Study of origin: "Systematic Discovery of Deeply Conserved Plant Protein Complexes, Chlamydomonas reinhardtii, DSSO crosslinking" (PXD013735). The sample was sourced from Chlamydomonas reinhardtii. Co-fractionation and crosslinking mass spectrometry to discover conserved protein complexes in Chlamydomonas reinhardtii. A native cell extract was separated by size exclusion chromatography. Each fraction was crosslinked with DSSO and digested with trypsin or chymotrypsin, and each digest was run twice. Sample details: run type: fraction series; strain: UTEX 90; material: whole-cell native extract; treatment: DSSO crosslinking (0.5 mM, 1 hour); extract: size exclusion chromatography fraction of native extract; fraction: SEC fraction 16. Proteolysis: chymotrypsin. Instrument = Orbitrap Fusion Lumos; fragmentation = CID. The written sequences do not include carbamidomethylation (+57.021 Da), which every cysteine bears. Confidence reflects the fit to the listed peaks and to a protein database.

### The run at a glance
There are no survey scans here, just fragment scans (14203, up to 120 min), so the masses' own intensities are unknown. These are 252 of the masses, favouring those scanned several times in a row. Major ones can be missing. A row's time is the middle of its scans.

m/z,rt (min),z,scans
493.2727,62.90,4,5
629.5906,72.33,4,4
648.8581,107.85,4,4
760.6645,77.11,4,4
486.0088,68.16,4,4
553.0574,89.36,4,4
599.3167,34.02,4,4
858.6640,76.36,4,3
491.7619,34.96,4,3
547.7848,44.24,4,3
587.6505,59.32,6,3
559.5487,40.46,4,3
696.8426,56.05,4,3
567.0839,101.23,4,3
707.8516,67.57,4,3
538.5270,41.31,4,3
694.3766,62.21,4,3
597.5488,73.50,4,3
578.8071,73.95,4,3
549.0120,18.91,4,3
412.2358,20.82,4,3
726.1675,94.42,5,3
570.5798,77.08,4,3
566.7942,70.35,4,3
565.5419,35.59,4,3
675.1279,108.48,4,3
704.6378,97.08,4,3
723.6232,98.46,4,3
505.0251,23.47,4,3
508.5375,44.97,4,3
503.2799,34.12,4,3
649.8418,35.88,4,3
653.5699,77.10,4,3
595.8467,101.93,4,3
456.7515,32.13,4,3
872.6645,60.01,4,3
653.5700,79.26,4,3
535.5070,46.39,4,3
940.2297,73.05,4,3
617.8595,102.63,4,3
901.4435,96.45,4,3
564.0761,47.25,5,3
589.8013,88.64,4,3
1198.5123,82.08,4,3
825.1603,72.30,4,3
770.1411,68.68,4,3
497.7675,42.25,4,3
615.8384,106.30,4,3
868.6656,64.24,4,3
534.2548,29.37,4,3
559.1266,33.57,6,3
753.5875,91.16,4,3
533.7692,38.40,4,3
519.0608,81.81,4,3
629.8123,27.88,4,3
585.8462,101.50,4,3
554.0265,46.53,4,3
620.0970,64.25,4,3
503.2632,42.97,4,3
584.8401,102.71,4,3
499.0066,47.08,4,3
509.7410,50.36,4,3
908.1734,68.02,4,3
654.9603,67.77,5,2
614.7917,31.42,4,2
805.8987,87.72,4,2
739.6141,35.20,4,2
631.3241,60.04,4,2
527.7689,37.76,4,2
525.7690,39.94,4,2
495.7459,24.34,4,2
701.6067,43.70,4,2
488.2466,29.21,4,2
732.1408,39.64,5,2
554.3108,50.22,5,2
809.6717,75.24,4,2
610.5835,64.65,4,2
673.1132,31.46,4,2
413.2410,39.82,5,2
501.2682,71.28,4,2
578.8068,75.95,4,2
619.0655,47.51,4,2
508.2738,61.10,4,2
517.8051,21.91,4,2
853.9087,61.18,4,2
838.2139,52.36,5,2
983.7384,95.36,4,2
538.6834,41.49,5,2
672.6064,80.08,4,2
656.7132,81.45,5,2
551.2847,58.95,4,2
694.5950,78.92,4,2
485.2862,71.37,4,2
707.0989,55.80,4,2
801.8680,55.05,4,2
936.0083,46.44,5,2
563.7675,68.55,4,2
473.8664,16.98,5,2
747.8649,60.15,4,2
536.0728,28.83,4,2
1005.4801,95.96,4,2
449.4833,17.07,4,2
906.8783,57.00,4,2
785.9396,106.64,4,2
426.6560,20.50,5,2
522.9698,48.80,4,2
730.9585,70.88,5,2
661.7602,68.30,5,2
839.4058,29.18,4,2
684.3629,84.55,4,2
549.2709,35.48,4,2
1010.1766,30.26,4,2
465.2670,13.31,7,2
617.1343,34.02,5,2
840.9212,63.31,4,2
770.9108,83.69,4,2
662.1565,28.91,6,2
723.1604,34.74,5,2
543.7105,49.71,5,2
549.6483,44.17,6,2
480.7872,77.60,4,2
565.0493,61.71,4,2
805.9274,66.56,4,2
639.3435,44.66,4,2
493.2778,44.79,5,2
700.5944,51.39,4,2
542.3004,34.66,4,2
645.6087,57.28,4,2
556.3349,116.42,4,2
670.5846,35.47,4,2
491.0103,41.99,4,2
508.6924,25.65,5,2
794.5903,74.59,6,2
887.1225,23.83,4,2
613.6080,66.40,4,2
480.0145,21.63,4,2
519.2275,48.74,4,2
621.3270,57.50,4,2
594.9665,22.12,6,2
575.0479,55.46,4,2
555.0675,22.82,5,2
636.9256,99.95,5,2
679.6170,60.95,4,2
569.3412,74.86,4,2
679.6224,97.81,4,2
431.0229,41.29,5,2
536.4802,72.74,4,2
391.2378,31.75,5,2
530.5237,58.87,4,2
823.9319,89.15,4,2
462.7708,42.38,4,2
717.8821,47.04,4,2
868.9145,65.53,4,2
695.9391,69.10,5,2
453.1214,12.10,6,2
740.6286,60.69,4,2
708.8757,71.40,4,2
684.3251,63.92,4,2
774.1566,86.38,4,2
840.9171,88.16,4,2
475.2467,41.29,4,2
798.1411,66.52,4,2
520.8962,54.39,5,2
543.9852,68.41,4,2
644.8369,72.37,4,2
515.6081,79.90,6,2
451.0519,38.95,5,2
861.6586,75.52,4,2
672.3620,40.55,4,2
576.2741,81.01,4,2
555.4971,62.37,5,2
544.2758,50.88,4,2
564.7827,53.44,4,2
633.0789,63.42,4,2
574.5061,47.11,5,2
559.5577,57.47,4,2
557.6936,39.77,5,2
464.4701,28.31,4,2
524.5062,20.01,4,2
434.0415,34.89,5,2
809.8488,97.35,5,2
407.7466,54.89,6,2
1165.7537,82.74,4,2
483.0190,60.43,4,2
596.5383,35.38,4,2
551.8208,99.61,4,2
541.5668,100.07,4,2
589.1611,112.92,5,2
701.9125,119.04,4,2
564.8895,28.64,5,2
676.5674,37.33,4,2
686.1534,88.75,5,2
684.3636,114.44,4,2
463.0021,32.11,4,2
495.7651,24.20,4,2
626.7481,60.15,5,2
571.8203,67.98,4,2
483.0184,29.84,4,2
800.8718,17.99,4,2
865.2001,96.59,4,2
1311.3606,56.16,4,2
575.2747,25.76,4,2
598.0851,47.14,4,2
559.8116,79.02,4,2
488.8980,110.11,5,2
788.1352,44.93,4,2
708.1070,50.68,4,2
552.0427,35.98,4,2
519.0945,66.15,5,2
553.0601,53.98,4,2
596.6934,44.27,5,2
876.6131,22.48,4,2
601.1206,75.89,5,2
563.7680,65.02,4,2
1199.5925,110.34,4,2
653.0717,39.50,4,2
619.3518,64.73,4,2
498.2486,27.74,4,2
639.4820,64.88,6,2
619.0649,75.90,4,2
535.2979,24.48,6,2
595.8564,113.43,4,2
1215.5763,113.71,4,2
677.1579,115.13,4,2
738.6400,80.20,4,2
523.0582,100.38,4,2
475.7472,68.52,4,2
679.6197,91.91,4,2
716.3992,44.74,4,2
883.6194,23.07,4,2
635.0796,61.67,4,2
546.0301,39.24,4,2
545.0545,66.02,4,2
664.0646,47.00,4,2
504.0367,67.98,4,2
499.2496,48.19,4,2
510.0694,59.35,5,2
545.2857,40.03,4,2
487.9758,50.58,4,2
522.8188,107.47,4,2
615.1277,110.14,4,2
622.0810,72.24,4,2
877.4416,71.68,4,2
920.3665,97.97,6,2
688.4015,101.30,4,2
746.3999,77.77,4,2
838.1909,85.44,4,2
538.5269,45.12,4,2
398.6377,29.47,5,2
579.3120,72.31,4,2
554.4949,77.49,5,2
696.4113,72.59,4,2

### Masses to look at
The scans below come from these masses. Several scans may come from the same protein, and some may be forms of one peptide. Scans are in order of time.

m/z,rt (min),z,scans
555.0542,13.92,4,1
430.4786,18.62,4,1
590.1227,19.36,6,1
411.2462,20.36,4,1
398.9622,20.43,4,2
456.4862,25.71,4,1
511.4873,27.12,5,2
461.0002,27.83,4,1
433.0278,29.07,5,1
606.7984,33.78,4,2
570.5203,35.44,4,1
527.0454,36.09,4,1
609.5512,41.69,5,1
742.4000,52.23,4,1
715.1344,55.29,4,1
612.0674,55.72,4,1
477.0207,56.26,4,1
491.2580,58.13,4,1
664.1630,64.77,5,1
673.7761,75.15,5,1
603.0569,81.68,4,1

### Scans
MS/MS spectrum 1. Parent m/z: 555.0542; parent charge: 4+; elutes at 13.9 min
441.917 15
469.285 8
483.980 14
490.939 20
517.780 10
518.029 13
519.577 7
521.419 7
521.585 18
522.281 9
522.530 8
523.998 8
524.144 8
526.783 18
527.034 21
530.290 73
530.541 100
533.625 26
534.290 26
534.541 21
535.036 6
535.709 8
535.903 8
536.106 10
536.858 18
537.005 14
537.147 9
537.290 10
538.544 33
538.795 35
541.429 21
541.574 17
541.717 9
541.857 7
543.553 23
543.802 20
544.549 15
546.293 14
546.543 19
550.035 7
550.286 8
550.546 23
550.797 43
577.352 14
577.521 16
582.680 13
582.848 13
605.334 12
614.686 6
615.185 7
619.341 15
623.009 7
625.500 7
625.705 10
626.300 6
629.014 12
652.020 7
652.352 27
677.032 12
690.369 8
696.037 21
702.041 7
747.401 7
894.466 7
Ions assigned:
619.341  y7
747.401  y8 +Q
894.466  y9 +F
441.917  b12 3+
490.939  b13 3+ +F
533.625  b14 3+ +Q
605.334  b16 3+ +SK
629.014  b17 3+ +A
677.032  b19 3+ +SG
696.037  b20 3+ +G
550.546  p-H2O 4+
550.797  p-NH3 4+
Putative peptide: GGRNKRRGSKPEFQSKASGGL, fairly confident
Source protein: Small ribosomal subunit protein eS19 (CHLRE_02g106600v5, A8I403)

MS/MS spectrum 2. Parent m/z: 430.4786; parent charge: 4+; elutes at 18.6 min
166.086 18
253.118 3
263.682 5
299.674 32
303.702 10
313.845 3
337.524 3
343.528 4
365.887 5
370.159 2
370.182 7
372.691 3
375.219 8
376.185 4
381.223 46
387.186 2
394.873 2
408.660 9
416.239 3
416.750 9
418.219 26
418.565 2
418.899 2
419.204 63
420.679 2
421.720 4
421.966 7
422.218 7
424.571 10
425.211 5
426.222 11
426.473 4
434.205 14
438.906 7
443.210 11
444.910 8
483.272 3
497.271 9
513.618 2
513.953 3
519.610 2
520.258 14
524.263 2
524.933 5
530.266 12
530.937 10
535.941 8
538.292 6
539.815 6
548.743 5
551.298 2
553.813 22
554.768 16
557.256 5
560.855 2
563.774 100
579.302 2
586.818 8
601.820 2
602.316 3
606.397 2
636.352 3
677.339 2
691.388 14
Ions assigned:
606.397  y5
303.702  y5 2+
416.750  y7 2+ +PE
538.292  y9 2+ +NE
444.910  y11 3+ +EK
530.937  y13 3+ +EE
387.186  b3 +KEE
557.256  b9 2+
370.159  b3-NH3
548.743  b9-NH3 2+
426.222  p-NH3 4+
426.473  p-NH3 4+ iso1
Putative peptide: KEEEKNEPEFAKKL, fairly confident
Source protein: Phosphoglycerate kinase, chloroplastic (P41758)

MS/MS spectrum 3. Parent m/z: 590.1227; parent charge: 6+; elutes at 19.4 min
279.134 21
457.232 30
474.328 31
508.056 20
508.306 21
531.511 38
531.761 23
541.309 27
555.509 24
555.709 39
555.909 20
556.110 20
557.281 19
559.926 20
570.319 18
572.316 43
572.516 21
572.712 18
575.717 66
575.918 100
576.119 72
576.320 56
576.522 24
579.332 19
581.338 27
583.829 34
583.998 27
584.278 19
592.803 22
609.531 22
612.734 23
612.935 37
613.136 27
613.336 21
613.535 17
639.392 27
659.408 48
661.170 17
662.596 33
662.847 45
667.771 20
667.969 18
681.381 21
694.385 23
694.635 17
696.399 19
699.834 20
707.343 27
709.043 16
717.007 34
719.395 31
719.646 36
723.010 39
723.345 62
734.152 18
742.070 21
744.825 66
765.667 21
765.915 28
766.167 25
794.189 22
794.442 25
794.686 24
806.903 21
Ions assigned:
707.343  y13 2+
723.010  y19 3+
557.281  b12 2+
592.803  b13 2+ +A
457.232  b15 3+ +GQ
723.345  y19 3+ iso1
Putative peptide: SLKGGGSRSAPDAGQPRDQQEDTGM[Oxidation]QRVAASSKF, doubtful
Source protein: Uncharacterized protein (CHLRE_07g332050v5, A0A2K3DJY1), if the peptide is right

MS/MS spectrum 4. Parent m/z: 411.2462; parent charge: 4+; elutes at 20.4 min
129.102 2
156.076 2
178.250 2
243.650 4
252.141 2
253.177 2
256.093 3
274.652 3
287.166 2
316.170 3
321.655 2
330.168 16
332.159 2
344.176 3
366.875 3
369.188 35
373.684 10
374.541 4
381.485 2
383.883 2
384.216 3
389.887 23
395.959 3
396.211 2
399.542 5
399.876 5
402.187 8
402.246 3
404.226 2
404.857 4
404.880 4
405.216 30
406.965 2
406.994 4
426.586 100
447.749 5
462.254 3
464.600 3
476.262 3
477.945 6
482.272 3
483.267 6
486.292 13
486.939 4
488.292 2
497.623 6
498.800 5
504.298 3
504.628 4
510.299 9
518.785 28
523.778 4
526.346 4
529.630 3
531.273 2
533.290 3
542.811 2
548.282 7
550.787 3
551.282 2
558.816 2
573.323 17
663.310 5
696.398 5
Ions assigned:
462.254  y4
533.290  y5 +A
558.816  y10 2+
526.346  b4
498.800  b8 2+
504.298  b13 3+
406.994  p-NH3 4+
504.628  b13 3+ iso1
Putative peptide: RLQKQVDKLASDKL, leaning
Source protein: Uncharacterized protein (CHLRE_06g282900v5, A8J246), if the peptide is right

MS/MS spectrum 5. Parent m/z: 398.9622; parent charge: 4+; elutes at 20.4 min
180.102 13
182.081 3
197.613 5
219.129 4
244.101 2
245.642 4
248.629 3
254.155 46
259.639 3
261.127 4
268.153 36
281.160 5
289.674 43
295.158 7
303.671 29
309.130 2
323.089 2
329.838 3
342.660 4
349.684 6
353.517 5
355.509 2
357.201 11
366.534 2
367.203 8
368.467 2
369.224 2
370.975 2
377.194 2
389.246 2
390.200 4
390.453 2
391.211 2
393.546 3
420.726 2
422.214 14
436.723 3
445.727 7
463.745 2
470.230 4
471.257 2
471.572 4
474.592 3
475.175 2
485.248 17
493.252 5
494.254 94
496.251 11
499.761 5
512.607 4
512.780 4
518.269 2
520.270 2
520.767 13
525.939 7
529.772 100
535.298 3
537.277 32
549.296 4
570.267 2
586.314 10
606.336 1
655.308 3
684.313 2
Ions assigned:
182.081  y1 +Y
496.251  y4 +SRA
248.629  y4 2+
377.194  y7 2+ +TGV
445.727  y8 2+ +H
494.254  y9 2+ +P
329.838  y9 3+
529.772  y10 2+ +A
353.517  y10 3+
586.314  y11 2+ +I
391.211  y11 3+
474.592  y13 3+ +HI
512.607  y14 3+ +N
309.130  b3 +GNH
422.214  b4 +I
535.298  b5 +I
268.153  b5 2+
606.336  b6 +A
303.671  b6 2+
420.726  b8 2+ +PH
499.761  b10 2+ +TG
549.296  b11 2+ +V
366.534  b11 3+
436.723  y8-H2O 2+
485.248  y9-H2O 2+
520.767  y10-H2O 2+
518.269  b5-NH3
259.639  b5-NH3 2+
295.158  b6-NH3 2+
Putative peptide: GNHIIAPHTGVSRAY, confident
Source protein: Uncharacterized protein (CHLRE_07g352000v5, A0A2K3DLE7)

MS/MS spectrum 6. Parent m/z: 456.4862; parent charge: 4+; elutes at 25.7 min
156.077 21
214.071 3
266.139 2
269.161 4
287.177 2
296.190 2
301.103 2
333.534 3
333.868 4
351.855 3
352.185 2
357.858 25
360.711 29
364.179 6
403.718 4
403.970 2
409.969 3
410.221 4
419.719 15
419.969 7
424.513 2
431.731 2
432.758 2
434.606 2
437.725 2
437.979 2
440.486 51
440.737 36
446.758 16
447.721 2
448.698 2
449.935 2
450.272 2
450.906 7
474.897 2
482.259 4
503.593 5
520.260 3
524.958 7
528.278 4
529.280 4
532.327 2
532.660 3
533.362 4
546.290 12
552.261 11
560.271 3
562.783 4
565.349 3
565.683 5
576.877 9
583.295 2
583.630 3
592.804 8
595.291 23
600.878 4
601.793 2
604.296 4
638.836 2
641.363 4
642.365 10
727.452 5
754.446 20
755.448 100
Ions assigned:
296.190  y4 2+
360.711  y5 2+ +E
503.593  y11 3+
546.290  y12 3+ +K
409.969  y12 4+
552.261  b9 2+
440.486  p-CH4SO 4+
410.221  y12 4+ iso1
440.737  p-CH4SO 4+ iso1
Putative peptide: GEKM[Oxidation]REQVEERLRF, tentative
Source protein: Nucleolar protein 56 (CHLRE_12g525200v5, A0A2K3D4E7), if the peptide is right

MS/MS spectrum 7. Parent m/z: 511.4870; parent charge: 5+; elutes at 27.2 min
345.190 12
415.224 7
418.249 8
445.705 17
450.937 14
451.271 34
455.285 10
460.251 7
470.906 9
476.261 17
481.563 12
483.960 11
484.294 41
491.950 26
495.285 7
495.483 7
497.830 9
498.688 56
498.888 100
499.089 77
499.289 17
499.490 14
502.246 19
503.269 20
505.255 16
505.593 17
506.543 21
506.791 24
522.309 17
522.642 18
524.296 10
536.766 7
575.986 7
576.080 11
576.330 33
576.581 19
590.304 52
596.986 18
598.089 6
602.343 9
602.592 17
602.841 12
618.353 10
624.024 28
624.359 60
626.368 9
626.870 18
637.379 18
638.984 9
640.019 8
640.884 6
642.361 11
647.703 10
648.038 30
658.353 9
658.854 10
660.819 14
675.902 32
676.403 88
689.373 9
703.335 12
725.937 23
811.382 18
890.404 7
Ions assigned:
491.950  y13 3+
596.986  y16 3+ +EGE
524.296  b5
637.379  b6 +L
602.343  y10-NH3 2+
658.353  b13-H2O 2+
658.854  b13-NH3 2+
498.688  p-CH4SO 5+
498.888  p-CH4SO 5+ iso1
499.089  p-CH4SO 5+ iso2
499.289  p-CH4SO 5+ iso3
602.841  y10-NH3 2+ iso1
Putative peptide: RQPAALKEGEVGPM[Oxidation]RRPVLAKSF, tentative
Source protein: Uncharacterized protein (CHLRE_07g352000v5, A0A2K3DLE7), if the peptide is right

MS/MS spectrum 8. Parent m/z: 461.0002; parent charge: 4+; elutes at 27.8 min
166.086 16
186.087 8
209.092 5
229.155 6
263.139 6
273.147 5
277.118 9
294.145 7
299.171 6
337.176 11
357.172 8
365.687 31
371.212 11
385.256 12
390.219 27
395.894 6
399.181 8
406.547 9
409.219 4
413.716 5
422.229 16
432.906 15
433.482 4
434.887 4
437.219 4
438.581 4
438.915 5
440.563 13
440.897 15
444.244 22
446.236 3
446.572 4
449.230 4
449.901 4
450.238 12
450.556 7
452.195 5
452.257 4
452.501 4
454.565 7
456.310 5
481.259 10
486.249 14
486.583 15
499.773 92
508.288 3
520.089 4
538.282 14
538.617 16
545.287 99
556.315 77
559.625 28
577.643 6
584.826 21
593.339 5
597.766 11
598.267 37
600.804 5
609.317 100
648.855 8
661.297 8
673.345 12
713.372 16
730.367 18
Ions assigned:
229.155  y2 +PL
385.256  y3 +R
545.287  y4 +C
273.147  y4 2+
673.345  y5 +Q
337.176  y5 2+
730.367  y6 +G
365.687  y6 2+
422.229  y7 2+ +I
713.372  b6
450.238  b8 2+ +SV
499.773  b9 2+ +V
556.315  b10 2+ +I
371.212  b10 3+
584.826  b11 2+ +G
390.219  b11 3+
648.855  b12 2+ +Q
432.906  b12 3+
486.249  b13 3+ +C
538.282  b14 3+ +R
357.172  y6-NH3 2+
413.716  y7-NH3 2+
186.087  int. GQ
299.171  int. IGQ
486.583  b13 3+ iso1
538.617  b14 3+ iso1
Putative peptide: RVREGDSVVIGQCRPL, confident
Source protein: Small ribosomal subunit protein uS17 N-terminal domain-containing protein (CHLRE_12g514500v5, A8JHC3)

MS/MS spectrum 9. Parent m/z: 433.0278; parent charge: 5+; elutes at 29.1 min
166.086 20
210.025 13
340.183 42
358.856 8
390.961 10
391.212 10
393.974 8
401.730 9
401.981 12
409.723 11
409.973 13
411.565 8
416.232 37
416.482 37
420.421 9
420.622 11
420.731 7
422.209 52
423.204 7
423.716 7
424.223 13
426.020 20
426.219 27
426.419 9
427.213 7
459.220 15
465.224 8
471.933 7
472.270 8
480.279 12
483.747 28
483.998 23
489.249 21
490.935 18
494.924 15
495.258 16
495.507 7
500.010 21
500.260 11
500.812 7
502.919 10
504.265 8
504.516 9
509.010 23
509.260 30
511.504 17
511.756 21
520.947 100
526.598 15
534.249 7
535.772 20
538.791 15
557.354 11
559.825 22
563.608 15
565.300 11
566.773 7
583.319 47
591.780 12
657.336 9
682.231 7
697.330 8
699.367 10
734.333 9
Ions assigned:
166.086  y1 +F
340.183  y5 2+
535.772  y8 2+ +YID
422.209  y10 3+ +GH
697.330  y11 2+ +E
465.224  y11 3+
502.919  y12 3+ +I
526.598  y13 3+ +A
494.924  b13 3+
495.258  b13 3+ iso1
Putative peptide: KTPKEAIEGHYIDKKCPF, fairly confident
Source protein: Small ribosomal subunit protein uS17 N-terminal domain-containing protein (CHLRE_12g514500v5, A8JHC3)

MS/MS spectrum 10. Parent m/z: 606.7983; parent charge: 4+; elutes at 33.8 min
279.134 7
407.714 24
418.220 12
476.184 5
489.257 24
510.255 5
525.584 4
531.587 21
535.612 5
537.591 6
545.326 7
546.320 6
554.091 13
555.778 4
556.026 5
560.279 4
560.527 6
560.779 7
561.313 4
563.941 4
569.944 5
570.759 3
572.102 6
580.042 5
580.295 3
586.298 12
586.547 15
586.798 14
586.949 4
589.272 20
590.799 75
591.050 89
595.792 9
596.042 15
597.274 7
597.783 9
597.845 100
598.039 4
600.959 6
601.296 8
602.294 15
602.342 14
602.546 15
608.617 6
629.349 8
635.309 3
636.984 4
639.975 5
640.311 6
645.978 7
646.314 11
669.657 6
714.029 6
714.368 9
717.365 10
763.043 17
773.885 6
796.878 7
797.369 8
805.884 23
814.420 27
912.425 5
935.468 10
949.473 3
Ions assigned:
418.220  y3 +GRW
489.257  y4 +A
602.342  y5 +I
717.365  y6 +D
814.420  y7 +P
407.714  y7 2+
714.029  y19 3+
763.043  y20 3+ +M[Oxidation]
570.759  b9 2+
805.884  b14 2+
537.591  b14 3+
569.944  b15 3+ +P
645.978  b17 3+ +DI
669.657  b18 3+ +A
796.878  b14-H2O 2+
797.369  b14-NH3 2+
590.799  p-CH4SO 4+
602.294  p-H2O 4+
602.546  p-NH3 4+
591.050  p-CH4SO 4+ iso1
646.314  b17 3+ iso1
714.368  y19 3+ iso1
Putative peptide: HM[Oxidation]ERLAEQEKSGPTPDIAGRW, fairly confident
Source protein: Plastid lipid-associated protein/fibrillin conserved domain-containing protein (CHLRE_12g534250v5, A8IVP7)

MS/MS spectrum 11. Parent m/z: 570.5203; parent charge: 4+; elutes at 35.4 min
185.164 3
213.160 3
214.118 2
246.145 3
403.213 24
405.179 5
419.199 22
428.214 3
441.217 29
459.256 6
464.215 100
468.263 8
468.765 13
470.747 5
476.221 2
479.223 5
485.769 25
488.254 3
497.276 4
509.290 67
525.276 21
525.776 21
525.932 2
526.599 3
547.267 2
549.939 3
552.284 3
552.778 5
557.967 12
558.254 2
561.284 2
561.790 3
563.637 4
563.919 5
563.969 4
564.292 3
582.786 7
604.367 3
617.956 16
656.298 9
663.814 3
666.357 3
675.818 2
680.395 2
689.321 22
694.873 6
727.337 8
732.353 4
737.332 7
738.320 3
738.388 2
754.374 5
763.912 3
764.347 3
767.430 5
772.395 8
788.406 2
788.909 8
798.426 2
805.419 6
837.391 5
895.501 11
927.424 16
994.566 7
Ions assigned:
547.267  y9 2+
582.786  y10 2+ +A
675.818  y12 2+ +DA
617.956  y16 3+
656.298  y17 3+ +D
689.321  y18 3+ +V
727.337  y19 3+ +N
214.118  b2 +VN
428.214  b4 +VD
558.254  b10 2+
927.424  b17-NH3 2+
Putative peptide: VNVDPEKM[Oxidation]DAAIRENDGKDF, fairly confident
Source protein: Uncharacterized protein (CHLRE_02g079400v5, A8IAJ4)

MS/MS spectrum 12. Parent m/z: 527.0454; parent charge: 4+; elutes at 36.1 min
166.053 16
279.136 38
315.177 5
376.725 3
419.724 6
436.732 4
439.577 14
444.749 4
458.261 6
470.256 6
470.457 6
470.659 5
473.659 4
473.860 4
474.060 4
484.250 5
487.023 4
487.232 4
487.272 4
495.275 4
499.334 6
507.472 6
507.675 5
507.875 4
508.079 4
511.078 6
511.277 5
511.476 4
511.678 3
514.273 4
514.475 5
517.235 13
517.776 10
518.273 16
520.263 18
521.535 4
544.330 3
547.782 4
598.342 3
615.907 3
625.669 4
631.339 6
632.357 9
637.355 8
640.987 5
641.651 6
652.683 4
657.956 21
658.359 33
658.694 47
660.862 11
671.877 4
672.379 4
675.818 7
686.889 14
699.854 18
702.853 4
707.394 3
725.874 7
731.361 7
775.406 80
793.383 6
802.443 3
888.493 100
Ions assigned:
547.782  y10 2+
631.339  y18 3+
598.342  b12 2+
671.877  b13 2+ +F
707.394  b14 2+ +A
658.359  b19 3+
658.694  b19 3+ iso1
672.379  b13 2+ iso1
Putative peptide: VLKIAGGQDKQGFAM[Oxidation]KQGVL via the M+1 peak, doubtful
Source protein: 40S ribosomal protein S6 (CHLRE_09g400650v5, A8J1G8), if the peptide is right

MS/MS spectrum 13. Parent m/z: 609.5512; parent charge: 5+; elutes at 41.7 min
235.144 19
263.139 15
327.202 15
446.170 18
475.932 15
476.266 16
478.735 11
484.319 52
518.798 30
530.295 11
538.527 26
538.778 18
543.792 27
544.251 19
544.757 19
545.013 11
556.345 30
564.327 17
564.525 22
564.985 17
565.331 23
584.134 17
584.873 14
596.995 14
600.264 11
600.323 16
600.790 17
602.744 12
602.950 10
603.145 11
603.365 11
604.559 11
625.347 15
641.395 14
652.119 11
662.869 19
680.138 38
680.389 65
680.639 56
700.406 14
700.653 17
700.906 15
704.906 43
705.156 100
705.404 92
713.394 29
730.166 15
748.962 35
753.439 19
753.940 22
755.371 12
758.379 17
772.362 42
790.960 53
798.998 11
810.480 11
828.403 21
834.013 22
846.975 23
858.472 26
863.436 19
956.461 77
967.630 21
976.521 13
Ions assigned:
662.869  y11 2+
713.394  y12 2+ +T
475.932  y12 3+
846.975  y15 2+ +PGL
564.985  y15 3+
327.202  b3 +NLV
753.439  b14 2+
476.266  y12 3+ iso1
753.940  b14 2+ iso1
Putative peptide: NLVIVKKGEQELPGLTDEEKPRIRGPK, tentative
Source protein: 40S ribosomal protein S6 (CHLRE_09g400650v5, A8J1G8), if the peptide is right

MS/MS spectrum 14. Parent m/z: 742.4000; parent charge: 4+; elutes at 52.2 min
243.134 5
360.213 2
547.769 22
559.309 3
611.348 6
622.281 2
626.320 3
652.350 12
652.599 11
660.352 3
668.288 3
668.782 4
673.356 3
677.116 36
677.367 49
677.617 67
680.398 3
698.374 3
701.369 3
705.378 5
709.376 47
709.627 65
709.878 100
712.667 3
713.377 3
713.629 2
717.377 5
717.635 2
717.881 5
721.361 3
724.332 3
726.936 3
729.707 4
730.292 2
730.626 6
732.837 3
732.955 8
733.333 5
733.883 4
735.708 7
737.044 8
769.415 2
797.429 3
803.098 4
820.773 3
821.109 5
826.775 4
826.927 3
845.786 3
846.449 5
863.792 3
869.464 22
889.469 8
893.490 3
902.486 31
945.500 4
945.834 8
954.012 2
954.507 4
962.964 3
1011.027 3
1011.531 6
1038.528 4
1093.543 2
Ions assigned:
360.213  y3 +VEL
559.309  y6 +AGA
660.352  y7 +T
889.469  y10 +SAA
769.415  b23 3+
803.098  b24 3+ +T
826.775  b25 3+ +A
845.786  b26 3+ +G
869.464  b27 3+ +A
902.486  b28 3+ +V
945.500  b29 3+ +E
243.134  y2-H2O
713.377  y8-H2O
945.834  b29 3+ iso1
Putative peptide: VSVARTATVHAVEIKM[Oxidation]AQPASAATAGAVEL via the M+1 peak, leaning
Source protein: Uncharacterized protein (CHLRE_07g352000v5, A0A2K3DLE7), if the peptide is right

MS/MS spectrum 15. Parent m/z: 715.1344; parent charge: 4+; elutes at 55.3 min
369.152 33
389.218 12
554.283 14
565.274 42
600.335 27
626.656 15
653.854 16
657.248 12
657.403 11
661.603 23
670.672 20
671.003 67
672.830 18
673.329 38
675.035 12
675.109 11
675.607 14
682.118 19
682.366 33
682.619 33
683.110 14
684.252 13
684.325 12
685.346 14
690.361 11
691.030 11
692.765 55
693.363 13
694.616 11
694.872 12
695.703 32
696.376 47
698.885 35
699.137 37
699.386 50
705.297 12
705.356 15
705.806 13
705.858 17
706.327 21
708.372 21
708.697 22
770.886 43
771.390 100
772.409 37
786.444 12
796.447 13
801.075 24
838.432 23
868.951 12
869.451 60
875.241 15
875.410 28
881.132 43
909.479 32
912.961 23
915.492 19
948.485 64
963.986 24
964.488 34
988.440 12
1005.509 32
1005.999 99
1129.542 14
Ions assigned:
786.444  y6
915.492  y7 +E
695.703  y18 3+
838.432  y22 3+
881.132  y23 3+ +K
772.409  b7
691.030  b19 3+
698.885  p-CH4SO 4+
699.137  p-CH4SO 4+ iso1
699.386  p-CH4SO 4+ iso2
Putative peptide: SKKLAEDPAALDKM[Oxidation]KAEVEELRQQL via the M+1 peak, fairly confident
Source protein: cysteine--tRNA ligase (CHLRE_03g169850v5, A0A2K3DWZ7)

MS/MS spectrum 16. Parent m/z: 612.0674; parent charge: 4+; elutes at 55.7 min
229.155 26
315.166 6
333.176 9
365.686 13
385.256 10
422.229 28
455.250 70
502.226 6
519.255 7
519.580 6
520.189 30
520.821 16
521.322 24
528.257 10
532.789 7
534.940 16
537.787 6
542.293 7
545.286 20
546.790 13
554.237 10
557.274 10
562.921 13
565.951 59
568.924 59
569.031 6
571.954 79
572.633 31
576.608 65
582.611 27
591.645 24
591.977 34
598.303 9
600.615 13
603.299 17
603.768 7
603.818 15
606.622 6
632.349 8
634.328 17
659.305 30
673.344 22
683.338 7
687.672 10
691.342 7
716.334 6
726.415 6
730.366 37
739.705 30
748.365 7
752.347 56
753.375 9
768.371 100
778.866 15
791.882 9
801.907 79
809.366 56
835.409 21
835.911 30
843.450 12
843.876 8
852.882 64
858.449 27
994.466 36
Against scan 8, this peptide measures about 604.27 Da heavier. Shared peaks include scan 8's y2, y3, y4, y5, y6, y6 2+ and y7 2+. Shifted by that mass, divided by the ion's charge: scan 8's b9 2+ to 801.907 (b14 2+ here), b10 2+ to 858.449 (b15 2+ here), b10 3+ to 572.633 (b15 3+ here), b11 3+ to 591.645 (b16 3+ here), b12 3+ to 634.328 (b17 3+ here).
Ions assigned:
229.155  y2 +PL
385.256  y3 +R
545.286  y4 +C
673.344  y5 +Q
730.366  y6 +G
365.686  y6 2+
843.450  y7 +I
422.229  y7 2+
801.907  b14 2+
534.940  b14 3+
858.449  b15 2+ +I
572.633  b15 3+
591.645  b16 3+ +G
634.328  b17 3+ +Q
687.672  b18 3+ +C
739.705  b19 3+ +R
528.257  y4-NH3
591.977  b16 3+ iso1
Putative peptide: ISPCFRVREGDSVVIGQCRPL, fairly confident
Source protein: Small ribosomal subunit protein uS17 N-terminal domain-containing protein (CHLRE_12g514500v5, A8JHC3)

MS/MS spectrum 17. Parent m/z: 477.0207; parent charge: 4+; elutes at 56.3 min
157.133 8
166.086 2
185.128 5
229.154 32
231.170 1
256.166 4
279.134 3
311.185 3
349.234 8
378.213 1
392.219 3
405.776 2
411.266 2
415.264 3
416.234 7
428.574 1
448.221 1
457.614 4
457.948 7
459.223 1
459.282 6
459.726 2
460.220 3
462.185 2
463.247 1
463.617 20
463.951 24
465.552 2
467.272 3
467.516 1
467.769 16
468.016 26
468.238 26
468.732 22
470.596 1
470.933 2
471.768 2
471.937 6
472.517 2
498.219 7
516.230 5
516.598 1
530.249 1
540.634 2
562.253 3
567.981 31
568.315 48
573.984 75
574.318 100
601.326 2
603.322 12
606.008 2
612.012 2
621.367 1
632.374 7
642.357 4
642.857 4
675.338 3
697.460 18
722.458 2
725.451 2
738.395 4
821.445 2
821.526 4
Ions assigned: none made
Putative peptide: no reliable match

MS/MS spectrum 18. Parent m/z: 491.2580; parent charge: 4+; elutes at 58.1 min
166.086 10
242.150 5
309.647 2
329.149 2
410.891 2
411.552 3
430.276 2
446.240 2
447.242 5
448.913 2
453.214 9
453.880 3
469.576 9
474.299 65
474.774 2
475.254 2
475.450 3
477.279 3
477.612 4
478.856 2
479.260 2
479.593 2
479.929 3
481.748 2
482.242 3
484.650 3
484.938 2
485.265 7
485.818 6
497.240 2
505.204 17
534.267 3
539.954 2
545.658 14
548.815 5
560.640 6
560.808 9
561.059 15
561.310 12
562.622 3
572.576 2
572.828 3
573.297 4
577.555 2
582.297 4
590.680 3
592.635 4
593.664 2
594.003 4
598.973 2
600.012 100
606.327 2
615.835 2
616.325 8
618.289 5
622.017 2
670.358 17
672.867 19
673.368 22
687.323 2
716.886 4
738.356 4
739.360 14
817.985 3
Ions assigned:
505.204  y4
618.289  y5 +I
309.647  y5 2+
616.325  b10 2+
672.867  b11 2+ +I
448.913  b11 3+
673.368  b11 2+ iso1
Putative peptide: VEEPRHIEIQIIADHY, tentative
Source protein: Uncharacterized protein (CHLRE_06g258700v5, A0A2K3DMK8), if the peptide is right

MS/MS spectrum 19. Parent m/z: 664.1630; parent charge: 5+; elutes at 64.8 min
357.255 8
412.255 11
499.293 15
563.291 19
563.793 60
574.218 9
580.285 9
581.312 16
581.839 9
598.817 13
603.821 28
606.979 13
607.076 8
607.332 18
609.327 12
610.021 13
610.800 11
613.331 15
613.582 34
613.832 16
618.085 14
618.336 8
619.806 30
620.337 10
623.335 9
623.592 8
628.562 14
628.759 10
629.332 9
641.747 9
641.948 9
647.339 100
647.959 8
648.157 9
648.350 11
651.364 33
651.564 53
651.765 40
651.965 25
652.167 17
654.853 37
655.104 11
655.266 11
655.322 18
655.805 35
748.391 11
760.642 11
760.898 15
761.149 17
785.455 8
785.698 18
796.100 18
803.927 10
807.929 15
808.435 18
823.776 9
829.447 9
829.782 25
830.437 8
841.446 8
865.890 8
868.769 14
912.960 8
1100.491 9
Ions assigned: none made
Putative peptide: unknown

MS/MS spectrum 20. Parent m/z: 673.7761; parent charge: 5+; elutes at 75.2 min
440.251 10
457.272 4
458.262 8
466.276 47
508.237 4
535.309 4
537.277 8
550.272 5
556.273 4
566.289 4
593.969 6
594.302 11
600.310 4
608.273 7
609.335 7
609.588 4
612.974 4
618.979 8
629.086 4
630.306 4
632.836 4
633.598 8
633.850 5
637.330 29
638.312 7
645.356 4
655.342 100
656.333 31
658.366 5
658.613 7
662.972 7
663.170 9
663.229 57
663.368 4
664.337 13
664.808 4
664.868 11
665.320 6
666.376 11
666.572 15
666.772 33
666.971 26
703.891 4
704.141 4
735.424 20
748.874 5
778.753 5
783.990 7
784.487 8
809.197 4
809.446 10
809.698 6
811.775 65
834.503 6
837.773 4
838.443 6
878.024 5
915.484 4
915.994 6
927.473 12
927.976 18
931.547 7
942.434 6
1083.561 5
Ions assigned:
535.309  y5
735.424  y7 +TV
834.503  y8 +V
931.547  y9 +P
466.276  y9 2+
783.990  y15 2+
878.024  y17 2+ +ST
748.874  b12 2+
537.277  b13 3+ +I
566.289  b14 3+ +S
618.979  b16 3+ +TG
778.753  b20 3+
811.775  b21 3+ +V
457.272  y9-H2O 2+
638.312  b5-H2O
784.487  y15 2+ iso1
Putative peptide: RNRDNDQHFLTVISTGIRPIVPVTVKSSTL via the M+1 peak, fairly confident
Source protein: Uncharacterized protein (CHLRE_07g352000v5, A0A2K3DLE7)

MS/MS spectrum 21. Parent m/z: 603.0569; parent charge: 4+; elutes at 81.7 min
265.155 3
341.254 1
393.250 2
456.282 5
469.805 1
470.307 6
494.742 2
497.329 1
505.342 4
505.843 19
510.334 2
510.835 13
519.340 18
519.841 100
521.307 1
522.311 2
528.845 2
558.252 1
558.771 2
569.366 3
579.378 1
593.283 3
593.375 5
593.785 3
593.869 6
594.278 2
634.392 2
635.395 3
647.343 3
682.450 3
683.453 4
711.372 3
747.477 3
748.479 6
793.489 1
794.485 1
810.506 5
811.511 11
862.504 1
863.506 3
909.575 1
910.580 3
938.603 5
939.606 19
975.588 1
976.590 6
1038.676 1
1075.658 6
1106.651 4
Ions assigned:
647.343  y12 2+
711.372  y13 2+ +Q
494.742  b10 2+
558.771  b11 2+ +Q
Putative peptide: KGAM[Oxidation]GVADELQGLLEGSKRADTF, tentative
Source protein: Aminoacyl-transfer RNA synthetases class-II family profile domain-containing protein (CHLRE_02g142352v5, A0A2K3E417), if the peptide is right

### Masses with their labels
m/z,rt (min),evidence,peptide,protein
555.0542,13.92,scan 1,GGRNKRRGSKPEFQSKASGGL,Small ribosomal subunit protein eS19 (A8I403)
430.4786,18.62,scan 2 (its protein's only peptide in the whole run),KEEEKNEPEFAKKL,"Phosphoglycerate kinase, chloroplastic (P41758) (rests on one peptide)"
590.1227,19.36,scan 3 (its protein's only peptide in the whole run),SLKGGGSRSAPDAGQPRDQQEDTGM[Oxidation]QRVAASSKF (only a guess),"Uncharacterized protein (A0A2K3DJY1), if the peptide is right (rests on one peptide)"
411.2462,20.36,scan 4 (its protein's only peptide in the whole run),RLQKQVDKLASDKL (uncertain),"Uncharacterized protein (A8J246), if the peptide is right (rests on one peptide)"
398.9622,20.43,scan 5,GNHIIAPHTGVSRAY,Uncharacterized protein (A0A2K3DLE7)
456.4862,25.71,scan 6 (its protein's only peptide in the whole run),GEKM[Oxidation]REQVEERLRF (only a guess),"Nucleolar protein 56 (A0A2K3D4E7), if the peptide is right (rests on one peptide)"
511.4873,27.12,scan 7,RQPAALKEGEVGPM[Oxidation]RRPVLAKSF (uncertain),"Uncharacterized protein (A0A2K3DLE7), if the peptide is right"
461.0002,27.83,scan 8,RVREGDSVVIGQCRPL,Small ribosomal subunit protein uS17 N-terminal domain-containing protein (A8JHC3)
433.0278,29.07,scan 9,KTPKEAIEGHYIDKKCPF,Small ribosomal subunit protein uS17 N-terminal domain-containing protein (A8JHC3)
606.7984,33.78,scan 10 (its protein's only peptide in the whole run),HM[Oxidation]ERLAEQEKSGPTPDIAGRW,Plastid lipid-associated protein/fibrillin conserved domain-containing protein (A8IVP7) (rests on one peptide)
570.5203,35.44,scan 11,VNVDPEKM[Oxidation]DAAIRENDGKDF,Uncharacterized protein (A8IAJ4)
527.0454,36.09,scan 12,VLKIAGGQDKQGFAM[Oxidation]KQGVL via the M+1 peak (only a guess),"40S ribosomal protein S6 (A8J1G8), if the peptide is right"
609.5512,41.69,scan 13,NLVIVKKGEQELPGLTDEEKPRIRGPK (uncertain),"40S ribosomal protein S6 (A8J1G8), if the peptide is right"
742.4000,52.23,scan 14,VSVARTATVHAVEIKM[Oxidation]AQPASAATAGAVEL via the M+1 peak (uncertain),"Uncharacterized protein (A0A2K3DLE7), if the peptide is right"
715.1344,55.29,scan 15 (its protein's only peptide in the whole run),SKKLAEDPAALDKM[Oxidation]KAEVEELRQQL via the M+1 peak,cysteine--tRNA ligase (A0A2K3DWZ7) (rests on one peptide)
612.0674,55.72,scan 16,ISPCFRVREGDSVVIGQCRPL,Small ribosomal subunit protein uS17 N-terminal domain-containing protein (A8JHC3)
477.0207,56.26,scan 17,unlabelled,-
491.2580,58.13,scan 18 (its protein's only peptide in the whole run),VEEPRHIEIQIIADHY (uncertain),"Uncharacterized protein (A0A2K3DMK8), if the peptide is right (rests on one peptide)"
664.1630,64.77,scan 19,unlabelled,-
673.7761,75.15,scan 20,RNRDNDQHFLTVISTGIRPIVPVTVKSSTL via the M+1 peak,Uncharacterized protein (A0A2K3DLE7)
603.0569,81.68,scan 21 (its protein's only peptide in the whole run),KGAM[Oxidation]GVADELQGLLEGSKRADTF (uncertain),"Aminoacyl-transfer RNA synthetases class-II family profile domain-containing protein (A0A2K3E417), if the peptide is right (rests on one peptide)"

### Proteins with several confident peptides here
- Scans 5 and 20: 2 peptides of Uncharacterized protein (CHLRE_07g352000v5, A0A2K3DLE7). These scans cover residues 93-122 and 215-229 of its 453 residues. Scans 7 and 14 may belong here too.
- Scans 8, 9 and 16: 3 peptides of Small ribosomal subunit protein uS17 N-terminal domain-containing protein (CHLRE_12g514500v5, A8JHC3). These scans cover residues 43-60 and 111-131 of its 156 residues.